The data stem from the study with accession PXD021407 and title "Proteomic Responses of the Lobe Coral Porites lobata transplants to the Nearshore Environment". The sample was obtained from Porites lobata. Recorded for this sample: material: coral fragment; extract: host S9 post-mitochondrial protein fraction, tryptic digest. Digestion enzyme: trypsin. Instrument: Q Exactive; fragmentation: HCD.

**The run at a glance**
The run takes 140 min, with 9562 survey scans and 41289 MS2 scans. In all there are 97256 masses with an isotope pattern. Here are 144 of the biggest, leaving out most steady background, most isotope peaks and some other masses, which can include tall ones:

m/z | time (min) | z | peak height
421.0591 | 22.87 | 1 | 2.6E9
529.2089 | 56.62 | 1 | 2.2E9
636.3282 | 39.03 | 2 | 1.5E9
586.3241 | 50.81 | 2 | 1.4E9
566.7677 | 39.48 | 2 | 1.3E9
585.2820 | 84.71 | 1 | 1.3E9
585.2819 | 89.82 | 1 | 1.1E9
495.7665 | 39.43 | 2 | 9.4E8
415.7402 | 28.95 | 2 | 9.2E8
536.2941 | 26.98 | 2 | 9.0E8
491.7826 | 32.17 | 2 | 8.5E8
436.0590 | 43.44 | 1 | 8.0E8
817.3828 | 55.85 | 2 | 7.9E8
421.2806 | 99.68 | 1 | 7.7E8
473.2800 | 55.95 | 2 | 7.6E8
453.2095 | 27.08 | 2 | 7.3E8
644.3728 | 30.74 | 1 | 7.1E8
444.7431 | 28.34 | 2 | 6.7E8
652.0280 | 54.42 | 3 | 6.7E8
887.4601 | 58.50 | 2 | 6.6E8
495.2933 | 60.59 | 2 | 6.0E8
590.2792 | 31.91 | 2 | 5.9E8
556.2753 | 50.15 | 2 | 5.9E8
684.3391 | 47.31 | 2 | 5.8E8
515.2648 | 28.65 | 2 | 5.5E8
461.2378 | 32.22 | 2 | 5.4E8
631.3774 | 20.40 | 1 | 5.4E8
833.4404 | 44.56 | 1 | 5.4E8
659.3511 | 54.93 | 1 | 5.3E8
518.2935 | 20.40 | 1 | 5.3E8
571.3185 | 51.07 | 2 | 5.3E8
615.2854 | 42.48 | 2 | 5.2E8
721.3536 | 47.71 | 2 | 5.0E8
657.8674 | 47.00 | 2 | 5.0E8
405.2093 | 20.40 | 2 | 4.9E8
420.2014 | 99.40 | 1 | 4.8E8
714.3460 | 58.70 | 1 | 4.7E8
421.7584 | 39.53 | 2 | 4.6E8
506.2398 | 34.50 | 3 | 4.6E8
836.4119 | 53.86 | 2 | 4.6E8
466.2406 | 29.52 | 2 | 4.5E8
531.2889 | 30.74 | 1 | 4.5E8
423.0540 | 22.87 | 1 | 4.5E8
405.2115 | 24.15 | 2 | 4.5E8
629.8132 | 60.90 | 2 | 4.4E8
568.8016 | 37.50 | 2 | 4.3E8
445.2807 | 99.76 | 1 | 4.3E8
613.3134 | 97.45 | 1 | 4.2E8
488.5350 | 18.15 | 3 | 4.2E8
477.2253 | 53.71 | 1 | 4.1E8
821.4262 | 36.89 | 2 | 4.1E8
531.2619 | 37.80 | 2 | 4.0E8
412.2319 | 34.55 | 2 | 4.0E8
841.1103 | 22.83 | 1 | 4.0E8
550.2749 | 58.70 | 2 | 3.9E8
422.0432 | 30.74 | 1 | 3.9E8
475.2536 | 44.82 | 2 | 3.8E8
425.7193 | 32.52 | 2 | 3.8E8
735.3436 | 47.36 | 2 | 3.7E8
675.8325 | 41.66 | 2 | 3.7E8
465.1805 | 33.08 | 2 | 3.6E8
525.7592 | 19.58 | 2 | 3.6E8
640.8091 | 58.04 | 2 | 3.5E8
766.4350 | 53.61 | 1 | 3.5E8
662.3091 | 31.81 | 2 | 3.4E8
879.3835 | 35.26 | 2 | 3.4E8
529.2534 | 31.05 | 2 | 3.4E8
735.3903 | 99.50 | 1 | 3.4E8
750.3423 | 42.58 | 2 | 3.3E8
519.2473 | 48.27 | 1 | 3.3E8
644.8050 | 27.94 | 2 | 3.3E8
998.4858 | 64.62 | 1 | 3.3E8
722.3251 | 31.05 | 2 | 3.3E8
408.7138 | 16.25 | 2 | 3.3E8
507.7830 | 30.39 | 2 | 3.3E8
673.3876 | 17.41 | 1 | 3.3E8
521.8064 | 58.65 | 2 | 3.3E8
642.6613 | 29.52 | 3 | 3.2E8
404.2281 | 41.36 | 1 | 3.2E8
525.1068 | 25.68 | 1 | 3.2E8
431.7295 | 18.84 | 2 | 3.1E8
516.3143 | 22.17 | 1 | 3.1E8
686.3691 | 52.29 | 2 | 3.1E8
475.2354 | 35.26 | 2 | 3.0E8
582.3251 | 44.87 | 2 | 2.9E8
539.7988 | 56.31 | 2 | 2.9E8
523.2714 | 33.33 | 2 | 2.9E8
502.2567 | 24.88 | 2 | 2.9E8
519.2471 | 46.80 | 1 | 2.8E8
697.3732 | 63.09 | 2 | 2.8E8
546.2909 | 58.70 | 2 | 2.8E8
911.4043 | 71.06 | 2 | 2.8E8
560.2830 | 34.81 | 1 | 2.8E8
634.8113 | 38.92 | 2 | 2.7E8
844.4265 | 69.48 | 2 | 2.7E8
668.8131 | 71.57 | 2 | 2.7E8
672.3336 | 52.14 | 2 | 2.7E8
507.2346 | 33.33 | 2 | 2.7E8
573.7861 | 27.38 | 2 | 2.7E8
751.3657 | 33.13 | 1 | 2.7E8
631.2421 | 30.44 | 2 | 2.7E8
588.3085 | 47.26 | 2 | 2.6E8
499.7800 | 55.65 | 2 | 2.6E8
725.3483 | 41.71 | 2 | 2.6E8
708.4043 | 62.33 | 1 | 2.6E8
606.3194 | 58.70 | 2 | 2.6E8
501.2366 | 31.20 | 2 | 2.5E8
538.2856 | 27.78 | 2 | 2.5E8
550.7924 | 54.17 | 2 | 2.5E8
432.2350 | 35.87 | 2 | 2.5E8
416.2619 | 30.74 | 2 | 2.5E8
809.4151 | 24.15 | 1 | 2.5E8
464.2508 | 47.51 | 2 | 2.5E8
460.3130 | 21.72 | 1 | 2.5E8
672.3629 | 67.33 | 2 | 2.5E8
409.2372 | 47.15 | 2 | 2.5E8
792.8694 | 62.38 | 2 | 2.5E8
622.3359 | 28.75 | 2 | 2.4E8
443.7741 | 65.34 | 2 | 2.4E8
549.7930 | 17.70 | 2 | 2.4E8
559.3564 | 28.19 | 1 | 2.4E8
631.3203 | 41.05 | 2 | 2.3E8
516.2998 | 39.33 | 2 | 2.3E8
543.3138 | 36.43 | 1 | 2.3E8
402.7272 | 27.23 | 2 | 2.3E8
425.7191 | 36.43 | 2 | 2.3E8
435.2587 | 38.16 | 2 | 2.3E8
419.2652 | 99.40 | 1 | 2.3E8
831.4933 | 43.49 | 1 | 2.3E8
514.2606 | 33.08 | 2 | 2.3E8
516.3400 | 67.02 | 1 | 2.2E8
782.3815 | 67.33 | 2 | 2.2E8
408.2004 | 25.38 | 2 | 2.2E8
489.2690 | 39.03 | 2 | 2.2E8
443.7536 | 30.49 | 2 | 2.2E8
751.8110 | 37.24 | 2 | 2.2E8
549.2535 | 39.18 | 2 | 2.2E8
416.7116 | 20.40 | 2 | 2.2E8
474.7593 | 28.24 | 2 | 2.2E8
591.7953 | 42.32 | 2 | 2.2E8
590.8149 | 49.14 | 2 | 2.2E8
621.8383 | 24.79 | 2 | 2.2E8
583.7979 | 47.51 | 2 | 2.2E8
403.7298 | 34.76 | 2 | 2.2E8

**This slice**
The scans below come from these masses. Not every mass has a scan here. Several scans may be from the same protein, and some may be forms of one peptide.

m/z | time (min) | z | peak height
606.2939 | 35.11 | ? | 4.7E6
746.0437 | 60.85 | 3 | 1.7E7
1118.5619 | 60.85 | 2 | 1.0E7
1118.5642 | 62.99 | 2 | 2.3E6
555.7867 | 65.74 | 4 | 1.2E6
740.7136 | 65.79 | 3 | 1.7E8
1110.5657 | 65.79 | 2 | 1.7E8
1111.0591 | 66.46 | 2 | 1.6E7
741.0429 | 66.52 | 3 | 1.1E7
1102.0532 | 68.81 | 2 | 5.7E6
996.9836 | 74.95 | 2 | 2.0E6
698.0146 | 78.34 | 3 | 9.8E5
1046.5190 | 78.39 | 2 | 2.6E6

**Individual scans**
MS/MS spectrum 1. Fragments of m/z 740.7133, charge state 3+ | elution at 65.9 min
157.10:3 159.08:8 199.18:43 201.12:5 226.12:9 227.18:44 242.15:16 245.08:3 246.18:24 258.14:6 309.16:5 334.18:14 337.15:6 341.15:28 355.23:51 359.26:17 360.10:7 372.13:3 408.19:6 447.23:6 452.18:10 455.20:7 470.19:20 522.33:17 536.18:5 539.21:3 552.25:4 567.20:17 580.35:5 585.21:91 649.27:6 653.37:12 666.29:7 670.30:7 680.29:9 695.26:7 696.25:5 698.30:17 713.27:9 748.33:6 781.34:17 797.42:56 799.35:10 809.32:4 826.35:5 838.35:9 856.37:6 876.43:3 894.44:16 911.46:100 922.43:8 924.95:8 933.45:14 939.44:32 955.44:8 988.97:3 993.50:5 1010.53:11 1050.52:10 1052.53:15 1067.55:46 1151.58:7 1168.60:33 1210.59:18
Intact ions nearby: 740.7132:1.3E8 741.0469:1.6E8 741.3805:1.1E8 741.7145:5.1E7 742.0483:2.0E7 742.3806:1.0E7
ID: ILQPGADEDITGVNGSMYLVK
Probability correct: 0.99
Source protein: Beta/gamma crystallin 'Greek key' domain-containing protein (PLOB_00038349, A0ABN8P776)
Fragment matches:
ion	m/z
int GV	157.10
int TG	159.08
a2	199.18
int QP	226.12
b2	227.18
int LQ	242.15
int DE	245.08
y2	246.18
int TGV	258.14
int PGAD	341.15
b3	355.23
y3	359.26
int DED	360.10
int MYL	408.19
y8-H2O++	447.23
int PGADE	470.19
y4	522.33
b6	580.35
int PGADED	585.21
y5	653.37
y7	797.42
y8-NH3	894.44
y8	911.46
y18-NH3++	924.95
y18++	933.45
b9	939.44
y19-NH3++	988.97
y9-NH3	993.50
y9	1010.53
y10-NH3	1050.52
b10	1052.53
y10	1067.55
y11-NH3	1151.58
y11	1168.60
b12	1210.59

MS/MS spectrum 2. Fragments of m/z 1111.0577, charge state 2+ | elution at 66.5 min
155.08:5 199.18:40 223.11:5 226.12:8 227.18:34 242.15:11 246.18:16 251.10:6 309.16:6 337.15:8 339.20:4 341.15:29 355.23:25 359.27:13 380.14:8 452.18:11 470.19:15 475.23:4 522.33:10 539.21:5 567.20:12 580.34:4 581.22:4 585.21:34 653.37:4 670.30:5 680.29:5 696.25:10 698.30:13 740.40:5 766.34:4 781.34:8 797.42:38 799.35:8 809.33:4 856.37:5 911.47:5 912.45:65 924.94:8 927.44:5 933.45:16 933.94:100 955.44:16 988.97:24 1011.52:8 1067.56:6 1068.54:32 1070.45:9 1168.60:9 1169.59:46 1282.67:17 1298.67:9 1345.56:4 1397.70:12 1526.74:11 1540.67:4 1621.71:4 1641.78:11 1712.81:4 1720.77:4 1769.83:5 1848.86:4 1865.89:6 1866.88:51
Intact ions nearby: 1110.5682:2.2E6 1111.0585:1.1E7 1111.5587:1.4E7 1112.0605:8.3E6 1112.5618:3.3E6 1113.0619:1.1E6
Compared with scan 1, this peptide measures about 0.98 Da heavier. The peaks in common include that scan's b2, b3, b6, y2, y3, y4, y5 and y7. Moved by the same mass, divided by the ion's charge: scan 1's y8 to 912.45, y9 to 1011.52, y10 to 1068.54, y11 to 1169.59, y18++ to 933.94.
ID: ILQPGADEDITGVN(+0.98)GSMYLVK
Probability correct: 0.99
Source protein: Beta/gamma crystallin 'Greek key' domain-containing protein (PLOB_00038349, A0ABN8P776)
Fragment matches:
ion	m/z
int PG	155.08
a2	199.18
int QP	226.12
b2	227.18
int LQ	242.15
y2	246.18
int LQP	339.20
int PGAD	341.15
b3	355.23
y3	359.27
int PGADE	470.19
y4	522.33
b6	580.34
int PGADED	585.21
y5	653.37
y6	740.40
y7	797.42
y8	912.45
y18-H2O++	924.94
y18++	933.94
y19-H2O++	988.97
y9	1011.52
y10	1068.54
y11	1169.59
y12	1282.67
y13	1397.70
y14	1526.74
y15	1641.78
y16	1712.81
y17	1769.83
y18-H2O	1848.86
y18	1866.88

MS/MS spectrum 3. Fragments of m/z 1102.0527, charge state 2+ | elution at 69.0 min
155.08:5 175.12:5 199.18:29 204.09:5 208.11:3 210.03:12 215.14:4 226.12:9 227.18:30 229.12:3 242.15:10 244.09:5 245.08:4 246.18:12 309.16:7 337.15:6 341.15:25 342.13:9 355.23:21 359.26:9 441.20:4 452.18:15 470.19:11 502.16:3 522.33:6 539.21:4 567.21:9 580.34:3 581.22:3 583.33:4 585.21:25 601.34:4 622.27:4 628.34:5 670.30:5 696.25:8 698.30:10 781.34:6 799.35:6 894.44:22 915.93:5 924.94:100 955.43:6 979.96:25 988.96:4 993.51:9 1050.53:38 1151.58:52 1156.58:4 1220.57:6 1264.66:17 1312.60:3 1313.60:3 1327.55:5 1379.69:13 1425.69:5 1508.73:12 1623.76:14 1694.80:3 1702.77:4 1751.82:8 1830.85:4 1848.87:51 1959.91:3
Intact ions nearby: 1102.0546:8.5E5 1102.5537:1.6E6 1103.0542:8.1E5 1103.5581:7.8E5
Against scan 1, the neutral mass is about 17.03 Da lighter. Shared peaks include that scan's b2, b3, b6, y2, y3 and y4. Shifted by that mass, divided by the ion's charge: scan 1's y8 to 894.44, y9 to 993.51, y10 to 1050.53, y11 to 1151.58, y18++ to 924.94.
ID: ILQPGADEDITGVN(-17.03)GSMYLVK
Probability correct: 0.70
Source protein: Beta/gamma crystallin 'Greek key' domain-containing protein (PLOB_00038349, A0ABN8P776), if the peptide is right
Fragment matches:
ion	m/z
int PG	155.08
a2	199.18
int IT	215.14
int QP	226.12
b2	227.18
int DI	229.12
int LQ	242.15
int GAD	244.09
int DE	245.08
y2	246.18
int PGAD	341.15
b3	355.23
y3	359.26
int PGADE	470.19
y4	522.33
b6	580.34
int PGADED	585.21
y8	894.44
y18-H2O++	915.93
y18++	924.94
y19-H2O++	979.96
y19++	988.96
y9	993.51
y10	1050.53
y11	1151.58
y12	1264.66
y13	1379.69
y14	1508.73
y15	1623.76
y16	1694.80
y17	1751.82
y18-H2O	1830.85
y18	1848.87
y19-NH3	1959.91

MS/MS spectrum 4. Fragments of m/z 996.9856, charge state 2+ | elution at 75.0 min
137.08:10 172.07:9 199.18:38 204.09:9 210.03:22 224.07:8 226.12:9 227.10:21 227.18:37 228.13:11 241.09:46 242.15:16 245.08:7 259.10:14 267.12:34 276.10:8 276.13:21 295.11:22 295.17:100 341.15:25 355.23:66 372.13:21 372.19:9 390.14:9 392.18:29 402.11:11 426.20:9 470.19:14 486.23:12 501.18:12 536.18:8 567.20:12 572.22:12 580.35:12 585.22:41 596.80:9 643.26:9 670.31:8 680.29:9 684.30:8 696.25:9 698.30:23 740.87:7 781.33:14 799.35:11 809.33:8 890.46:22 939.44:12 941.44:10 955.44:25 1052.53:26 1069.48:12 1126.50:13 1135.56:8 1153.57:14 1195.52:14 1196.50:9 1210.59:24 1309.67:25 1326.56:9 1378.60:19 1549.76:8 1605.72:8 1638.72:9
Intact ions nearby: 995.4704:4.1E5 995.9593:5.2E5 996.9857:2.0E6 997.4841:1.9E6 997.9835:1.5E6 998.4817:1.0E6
Compared with scan 1, this peptide measures about 227.16 Da lighter. Shared peaks include scan 1's b2, b3, b6, b9, b10 and b12. Moved by the same mass: that scan's y4 to 295.17 (y2 here), y5 to 426.20 (y3 here), y8 to 684.30 (y6 here), y11 to 941.44 (y9 here).
ID: ILQPGADEDITGVNGSMYL
Probability correct: 0.99
Source protein: Beta/gamma crystallin 'Greek key' domain-containing protein (PLOB_00038349, A0ABN8P776)
Fragment matches:
ion	m/z
a2	199.18
int PGA	226.12
b2	227.18
int NGS-H2O	241.09
int NGS	259.10
int GSM	276.10
y2	295.17
int PGAD	341.15
b3	355.23
int TGVN	372.19
int NGSM	390.14
y3	426.20
int PGADE	470.19
b6	580.35
int PGADED	585.22
y6	684.30
b9	939.44
y9	941.44
b10	1052.53
b11-H2O	1135.56
b11	1153.57
b12	1210.59
b13	1309.67
b16-H2O	1549.76
y16	1638.72

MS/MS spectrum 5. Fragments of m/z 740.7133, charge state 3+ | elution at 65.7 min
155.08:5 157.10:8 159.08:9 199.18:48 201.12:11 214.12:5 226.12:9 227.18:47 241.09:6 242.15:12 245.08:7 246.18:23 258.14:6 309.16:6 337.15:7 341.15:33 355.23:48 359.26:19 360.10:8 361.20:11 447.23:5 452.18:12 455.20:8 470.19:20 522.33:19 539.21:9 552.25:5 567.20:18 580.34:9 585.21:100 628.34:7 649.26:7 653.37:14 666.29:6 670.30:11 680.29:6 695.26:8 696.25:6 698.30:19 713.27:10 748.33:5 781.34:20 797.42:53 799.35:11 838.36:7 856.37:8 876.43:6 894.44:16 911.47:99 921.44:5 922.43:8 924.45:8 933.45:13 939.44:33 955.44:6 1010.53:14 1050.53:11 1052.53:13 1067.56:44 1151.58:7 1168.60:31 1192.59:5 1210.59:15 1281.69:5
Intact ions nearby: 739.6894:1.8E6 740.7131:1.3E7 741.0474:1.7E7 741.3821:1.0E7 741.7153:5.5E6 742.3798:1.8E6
Same precursor as scan 1 and at about the same time. The peaks in common include that scan's y4, y5, y7, y8, y9, y10, y11 and y18++.
ID: ILQPGADEDITGVNGSMYLVK
Probability correct: 0.99
Source protein: Beta/gamma crystallin 'Greek key' domain-containing protein (PLOB_00038349, A0ABN8P776)
Fragment matches:
ion	m/z
int PG	155.08
int GV	157.10
int TG	159.08
a2	199.18
int VN	214.12
int QP	226.12
b2	227.18
int LQ	242.15
int DE	245.08
y2	246.18
int TGV	258.14
int PGAD	341.15
b3	355.23
y3	359.26
int DED	360.10
y8-H2O++	447.23
int PGADE	470.19
y4	522.33
b6	580.34
int PGADED	585.21
y5	653.37
y7	797.42
y8-NH3	894.44
y8	911.47
b9-H2O	921.44
y18-H2O++	924.45
y18++	933.45
b9	939.44
y9	1010.53
y10-NH3	1050.53
b10	1052.53
y10	1067.56
y11-NH3	1151.58
y11	1168.60
b12-H2O	1192.59
b12	1210.59
y12	1281.69

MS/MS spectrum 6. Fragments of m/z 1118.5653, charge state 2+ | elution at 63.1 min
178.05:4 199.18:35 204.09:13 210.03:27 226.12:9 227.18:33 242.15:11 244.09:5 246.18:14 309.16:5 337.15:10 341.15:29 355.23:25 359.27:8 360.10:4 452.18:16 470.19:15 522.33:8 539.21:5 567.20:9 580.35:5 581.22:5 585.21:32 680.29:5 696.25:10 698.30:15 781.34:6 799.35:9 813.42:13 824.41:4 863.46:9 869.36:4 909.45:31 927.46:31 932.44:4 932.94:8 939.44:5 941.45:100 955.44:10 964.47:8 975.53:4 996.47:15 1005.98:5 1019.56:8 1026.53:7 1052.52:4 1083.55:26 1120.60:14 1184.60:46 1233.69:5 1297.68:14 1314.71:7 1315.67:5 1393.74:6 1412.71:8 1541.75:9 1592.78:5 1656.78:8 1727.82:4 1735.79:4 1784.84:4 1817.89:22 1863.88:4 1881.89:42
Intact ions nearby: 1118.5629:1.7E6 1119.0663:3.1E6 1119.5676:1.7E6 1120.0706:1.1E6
Compared with scan 1, this peptide measures about 16.00 Da heavier. Shared peaks include scan 1's b2, b3, b6, b9, b10, y2, y3 and y4. Moved by the same mass: scan 1's y7 to 813.42, y8 to 927.46, y9 to 1026.53, y10 to 1083.55, y11 to 1184.60.
ID: ILQPGADEDITGVNGSM(+15.99)YLVK
Probability correct: 0.99
Source protein: Beta/gamma crystallin 'Greek key' domain-containing protein (PLOB_00038349, A0ABN8P776)
Fragment matches:
ion	m/z
a2	199.18
int QP	226.12
b2	227.18
int LQ	242.15
int GAD	244.09
y2	246.18
int PGAD	341.15
b3	355.23
y3	359.27
int DED	360.10
int PGADE	470.19
y4	522.33
b6	580.35
int PGADED	585.21
y7	813.42
b8	824.41
y8-CH4SO	863.46
y8-H2O	909.45
y8	927.46
y18-H2O++	932.44
y18-NH3++	932.94
b9	939.44
y18++	941.45
y19-H2O++	996.47
y10-CH4SO	1019.56
y9	1026.53
b10	1052.52
y10	1083.55
y11-CH4SO	1120.60
y11	1184.60
y12-CH4SO	1233.69
y12	1297.68
y13	1412.71
y14	1541.75
y15-CH4SO	1592.78
y15	1656.78
y16	1727.82
y17	1784.84
y18-CH4SO	1817.89
y18-H2O	1863.88
y18	1881.89

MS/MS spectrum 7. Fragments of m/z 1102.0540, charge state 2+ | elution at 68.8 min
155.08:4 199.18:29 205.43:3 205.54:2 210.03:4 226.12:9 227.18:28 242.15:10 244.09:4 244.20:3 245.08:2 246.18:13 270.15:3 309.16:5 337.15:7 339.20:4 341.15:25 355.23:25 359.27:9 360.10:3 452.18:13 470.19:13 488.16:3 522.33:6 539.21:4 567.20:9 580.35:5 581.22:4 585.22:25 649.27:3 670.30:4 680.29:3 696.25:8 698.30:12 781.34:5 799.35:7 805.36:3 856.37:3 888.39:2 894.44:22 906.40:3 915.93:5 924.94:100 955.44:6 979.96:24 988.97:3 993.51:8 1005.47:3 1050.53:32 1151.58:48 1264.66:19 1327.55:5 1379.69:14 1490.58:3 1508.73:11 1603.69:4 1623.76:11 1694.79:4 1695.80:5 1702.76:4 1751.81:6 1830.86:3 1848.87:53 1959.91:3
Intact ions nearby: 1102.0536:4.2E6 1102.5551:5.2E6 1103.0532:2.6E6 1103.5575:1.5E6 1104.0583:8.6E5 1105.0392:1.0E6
Compared with scan 1, the neutral mass is about 17.02 Da lighter. Recurring here: scan 1's b2, b3, b6, y2, y3 and y4. Shifted by that mass, divided by the ion's charge: scan 1's y8 to 894.44, y9 to 993.51, y10 to 1050.53, y11 to 1151.58, y18++ to 924.94.
ID: ILQPGADEDITGVN(-17.03)GSMYLVK
Probability correct: 0.70
Source protein: Beta/gamma crystallin 'Greek key' domain-containing protein (PLOB_00038349, A0ABN8P776), if the peptide is right
Fragment matches:
ion	m/z
int PG	155.08
a2	199.18
int QP	226.12
b2	227.18
int LQ	242.15
int GAD	244.09
int DE	245.08
y2	246.18
int LQP	339.20
int PGAD	341.15
b3	355.23
y3	359.27
int DED	360.10
int PGADE	470.19
y4	522.33
b6	580.35
int PGADED	585.22
y8	894.44
y18-H2O++	915.93
y18++	924.94
y19-H2O++	979.96
y19++	988.97
y9	993.51
y10	1050.53
y11	1151.58
y12	1264.66
y13	1379.69
y14	1508.73
y15	1623.76
y16	1694.79
y16 M+1	1695.80
y17	1751.81
y18-H2O	1830.86
y18	1848.87
y19-NH3	1959.91

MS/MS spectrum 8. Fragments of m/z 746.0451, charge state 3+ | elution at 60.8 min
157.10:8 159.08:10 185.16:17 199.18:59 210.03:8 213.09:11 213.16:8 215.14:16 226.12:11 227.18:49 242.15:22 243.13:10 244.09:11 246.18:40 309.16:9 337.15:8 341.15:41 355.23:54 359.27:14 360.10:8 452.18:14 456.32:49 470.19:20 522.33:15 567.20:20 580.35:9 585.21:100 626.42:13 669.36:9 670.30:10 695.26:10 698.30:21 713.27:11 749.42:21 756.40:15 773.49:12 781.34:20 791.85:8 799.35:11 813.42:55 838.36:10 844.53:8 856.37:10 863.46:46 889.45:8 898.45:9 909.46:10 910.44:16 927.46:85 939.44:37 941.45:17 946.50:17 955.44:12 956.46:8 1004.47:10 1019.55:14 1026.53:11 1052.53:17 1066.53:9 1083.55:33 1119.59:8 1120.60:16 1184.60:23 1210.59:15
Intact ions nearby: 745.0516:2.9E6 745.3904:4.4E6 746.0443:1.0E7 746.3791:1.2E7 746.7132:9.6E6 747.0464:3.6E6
The same neutral mass as scan 6, at another charge, but 2 min earlier. The peaks in common include that scan's y3, y4, y7, y8, y9, y10, y11 and y18++.
ID: ILQPGADEDITGVNGSM(+15.99)YLVK
Probability correct: 0.99
Source protein: Beta/gamma crystallin 'Greek key' domain-containing protein (PLOB_00038349, A0ABN8P776)
Fragment matches:
ion	m/z
int GV	157.10
int TG	159.08
int LV-CO	185.16
a2	199.18
int LV	213.16
int IT	215.14
int QP	226.12
b2	227.18
int LQ	242.15
int GAD	244.09
y2	246.18
int PGAD	341.15
b3	355.23
y3	359.27
int DED	360.10
int PGADE	470.19
y4	522.33
b6	580.35
int PGADED	585.21
y5	669.36
y7-CH4SO	749.42
y6	756.40
y7	813.42
y8-CH4SO	863.46
y8-H2O	909.46
y8-NH3	910.44
y8	927.46
b9	939.44
y18++	941.45
y10-CH4SO	1019.55
y9	1026.53
b10	1052.53
y10-NH3	1066.53
y10	1083.55
y11-CH4SO	1120.60
y11	1184.60
b12	1210.59

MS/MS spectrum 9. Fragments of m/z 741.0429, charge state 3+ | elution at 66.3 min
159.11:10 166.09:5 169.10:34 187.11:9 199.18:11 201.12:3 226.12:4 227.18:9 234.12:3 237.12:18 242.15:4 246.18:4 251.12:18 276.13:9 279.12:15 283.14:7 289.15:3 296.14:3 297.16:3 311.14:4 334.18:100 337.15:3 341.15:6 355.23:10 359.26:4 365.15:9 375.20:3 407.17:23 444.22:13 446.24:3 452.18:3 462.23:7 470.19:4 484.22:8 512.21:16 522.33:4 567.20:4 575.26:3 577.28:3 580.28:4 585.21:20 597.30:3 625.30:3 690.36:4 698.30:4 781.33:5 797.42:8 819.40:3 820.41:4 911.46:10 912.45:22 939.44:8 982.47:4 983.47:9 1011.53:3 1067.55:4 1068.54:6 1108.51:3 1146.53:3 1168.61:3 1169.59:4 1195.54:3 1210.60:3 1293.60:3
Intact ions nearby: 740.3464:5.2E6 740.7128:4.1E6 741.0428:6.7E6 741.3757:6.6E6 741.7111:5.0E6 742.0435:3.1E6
Same neutral mass as scan 2, at another charge and at about the same time. Recurring here: that scan's y2, y3, y4, y7, y8, y9, y10 and y11.
ID: ILQPGADEDITGVN(+0.98)GSMYLVK
Probability correct: 0.98
Source protein: Beta/gamma crystallin 'Greek key' domain-containing protein (PLOB_00038349, A0ABN8P776)
Fragment matches:
ion	m/z
a2	199.18
b2	227.18
y2	246.18
b3	355.23
y3	359.26
y4	522.33
y7	797.42
y8	912.45
b9	939.44
y9	1011.53
y10	1068.54
y11	1169.59
b12	1210.60

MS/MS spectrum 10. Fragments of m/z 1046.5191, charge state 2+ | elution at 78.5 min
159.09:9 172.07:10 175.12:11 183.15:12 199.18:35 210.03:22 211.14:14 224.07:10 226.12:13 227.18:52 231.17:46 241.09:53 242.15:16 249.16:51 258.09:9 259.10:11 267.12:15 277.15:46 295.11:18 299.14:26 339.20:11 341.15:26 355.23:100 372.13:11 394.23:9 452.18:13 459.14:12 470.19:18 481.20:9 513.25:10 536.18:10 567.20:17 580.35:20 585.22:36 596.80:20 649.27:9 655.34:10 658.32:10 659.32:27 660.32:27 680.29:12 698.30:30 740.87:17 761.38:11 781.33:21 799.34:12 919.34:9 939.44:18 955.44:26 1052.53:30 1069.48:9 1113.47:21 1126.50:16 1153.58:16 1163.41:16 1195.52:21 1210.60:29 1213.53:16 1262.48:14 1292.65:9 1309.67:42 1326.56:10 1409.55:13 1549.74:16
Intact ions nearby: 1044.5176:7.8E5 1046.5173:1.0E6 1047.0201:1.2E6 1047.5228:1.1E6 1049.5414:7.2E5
Compared with scan 4, the neutral mass is about 99.07 Da heavier. Shared peaks include that scan's b2, b3, b6, b9, b10, b11, b12 and b13. Shifted by that mass: scan 4's y2 to 394.23 (y3 here).
ID: ILQPGADEDITGVNGSMYLV
Probability correct: 0.99
Source protein: Beta/gamma crystallin 'Greek key' domain-containing protein (PLOB_00038349, A0ABN8P776)
Fragment matches:
ion	m/z
a2	199.18
int PGA	226.12
b2	227.18
y2	231.17
int NGS-H2O	241.09
int NGS	259.10
int LQP	339.20
int PGAD	341.15
b3	355.23
y3	394.23
int PGADE	470.19
b6	580.35
int PGADED	585.22
b9	939.44
b10	1052.53
b11	1153.58
b12	1210.60
b13-NH3	1292.65
b13	1309.67
b16-H2O	1549.74

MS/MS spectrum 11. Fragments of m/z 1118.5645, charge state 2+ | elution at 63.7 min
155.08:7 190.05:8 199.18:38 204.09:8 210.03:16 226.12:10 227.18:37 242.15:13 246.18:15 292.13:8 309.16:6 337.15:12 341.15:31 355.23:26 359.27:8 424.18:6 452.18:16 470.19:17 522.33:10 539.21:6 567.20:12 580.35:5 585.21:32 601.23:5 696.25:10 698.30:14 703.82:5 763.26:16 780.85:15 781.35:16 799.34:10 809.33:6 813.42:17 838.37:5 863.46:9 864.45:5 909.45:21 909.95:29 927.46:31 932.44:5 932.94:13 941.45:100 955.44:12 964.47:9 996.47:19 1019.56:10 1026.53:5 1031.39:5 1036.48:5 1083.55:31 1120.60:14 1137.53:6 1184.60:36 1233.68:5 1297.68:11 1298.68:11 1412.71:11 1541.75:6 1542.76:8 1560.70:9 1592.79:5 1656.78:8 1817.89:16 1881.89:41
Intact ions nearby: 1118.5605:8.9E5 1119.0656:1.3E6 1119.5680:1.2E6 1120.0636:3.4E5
Same neutral mass as scan 8, at another charge, but 3 min later. Shared peaks include that scan's y3, y4, y7, y8, y9, y10, y11 and y18++.
ID: ILQPGADEDITGVNGSM(+15.99)YLVK
Probability correct: 0.99
Source protein: Beta/gamma crystallin 'Greek key' domain-containing protein (PLOB_00038349, A0ABN8P776)
Fragment matches:
ion	m/z
int PG	155.08
a2	199.18
int QP	226.12
b2	227.18
int LQ	242.15
y2	246.18
int PGAD	341.15
b3	355.23
y3	359.27
int PGADE	470.19
y4	522.33
b6	580.35
int PGADED	585.21
y7	813.42
y8-CH4SO	863.46
y8-H2O	909.45
y8	927.46
y18-H2O++	932.44
y18-NH3++	932.94
y18++	941.45
y19-H2O++	996.47
y10-CH4SO	1019.56
y9	1026.53
y10	1083.55
y11-CH4SO	1120.60
y11	1184.60
y12-CH4SO	1233.68
y12	1297.68
y12 M+1	1298.68
y13	1412.71
y14	1541.75
y14 M+1	1542.76
y15-CH4SO	1592.79
y15	1656.78
y18-CH4SO	1817.89
y18	1881.89

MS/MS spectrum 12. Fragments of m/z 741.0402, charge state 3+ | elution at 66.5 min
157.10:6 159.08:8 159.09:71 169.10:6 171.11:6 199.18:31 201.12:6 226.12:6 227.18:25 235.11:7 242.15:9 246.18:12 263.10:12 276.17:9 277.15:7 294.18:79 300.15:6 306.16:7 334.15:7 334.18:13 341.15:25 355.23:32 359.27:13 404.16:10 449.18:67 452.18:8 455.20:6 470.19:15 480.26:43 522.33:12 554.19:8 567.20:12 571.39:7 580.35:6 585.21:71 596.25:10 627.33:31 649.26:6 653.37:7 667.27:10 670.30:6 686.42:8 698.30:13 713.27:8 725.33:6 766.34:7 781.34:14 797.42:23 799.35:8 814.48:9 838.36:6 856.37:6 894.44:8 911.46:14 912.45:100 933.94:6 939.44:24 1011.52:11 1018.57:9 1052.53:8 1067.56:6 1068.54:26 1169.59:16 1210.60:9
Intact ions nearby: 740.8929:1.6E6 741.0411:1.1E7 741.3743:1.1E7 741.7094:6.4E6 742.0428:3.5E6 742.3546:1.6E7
Same neutral mass as scan 2, at another charge and at about the same time. Shared peaks include that scan's y4, y5, y7, y8, y9, y10, y11 and y18++.
ID: ILQPGADEDITGVN(+0.98)GSMYLVK
Probability correct: 0.98
Source protein: Beta/gamma crystallin 'Greek key' domain-containing protein (PLOB_00038349, A0ABN8P776)
Fragment matches:
ion	m/z
a2	199.18
int PGA	226.12
b2	227.18
y2	246.18
int PGAD	341.15
b3	355.23
y3	359.27
int PGADE	470.19
y4	522.33
b6	580.35
int PGADED	585.21
y5	653.37
y7	797.42
y8-H2O	894.44
y8	912.45
y18++	933.94
b9	939.44
y9	1011.52
b10	1052.53
y10	1068.54
y11	1169.59
b12	1210.60

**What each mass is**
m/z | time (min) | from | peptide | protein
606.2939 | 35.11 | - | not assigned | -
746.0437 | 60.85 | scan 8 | ILQPGADEDITGVNGSM(+15.99)YLVK | Beta/gamma crystallin 'Greek key' domain-containing protein (A0ABN8P776)
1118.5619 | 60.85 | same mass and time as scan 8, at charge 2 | ILQPGADEDITGVNGSM(+15.99)YLVK | Beta/gamma crystallin 'Greek key' domain-containing protein (A0ABN8P776)
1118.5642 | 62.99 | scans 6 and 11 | ILQPGADEDITGVNGSM(+15.99)YLVK | Beta/gamma crystallin 'Greek key' domain-containing protein (A0ABN8P776)
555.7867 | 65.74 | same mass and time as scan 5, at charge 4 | ILQPGADEDITGVNGSMYLVK | Beta/gamma crystallin 'Greek key' domain-containing protein (A0ABN8P776)
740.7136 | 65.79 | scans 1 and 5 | ILQPGADEDITGVNGSMYLVK | Beta/gamma crystallin 'Greek key' domain-containing protein (A0ABN8P776)
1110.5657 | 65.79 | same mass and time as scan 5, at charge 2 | ILQPGADEDITGVNGSMYLVK | Beta/gamma crystallin 'Greek key' domain-containing protein (A0ABN8P776)
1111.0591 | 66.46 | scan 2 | ILQPGADEDITGVN(+0.98)GSMYLVK | Beta/gamma crystallin 'Greek key' domain-containing protein (A0ABN8P776)
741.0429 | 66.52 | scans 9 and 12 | ILQPGADEDITGVN(+0.98)GSMYLVK | Beta/gamma crystallin 'Greek key' domain-containing protein (A0ABN8P776)
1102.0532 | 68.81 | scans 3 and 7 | ILQPGADEDITGVN(-17.03)GSMYLVK (uncertain) | Beta/gamma crystallin 'Greek key' domain-containing protein (A0ABN8P776), if the peptide is right
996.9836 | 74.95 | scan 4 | ILQPGADEDITGVNGSMYL | Beta/gamma crystallin 'Greek key' domain-containing protein (A0ABN8P776)
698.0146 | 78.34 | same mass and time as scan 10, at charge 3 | ILQPGADEDITGVNGSMYLV | Beta/gamma crystallin 'Greek key' domain-containing protein (A0ABN8P776)
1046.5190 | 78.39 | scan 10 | ILQPGADEDITGVNGSMYLV | Beta/gamma crystallin 'Greek key' domain-containing protein (A0ABN8P776)

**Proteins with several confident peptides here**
- Scans 1, 2, 4, 5, 6, 8, 9, 10, 11 and 12: 3 peptides of Beta/gamma crystallin 'Greek key' domain-containing protein (PLOB_00038349, A0ABN8P776). These scans cover residues 62-82 of its 174 residues. Scans 3 and 7 may belong here too.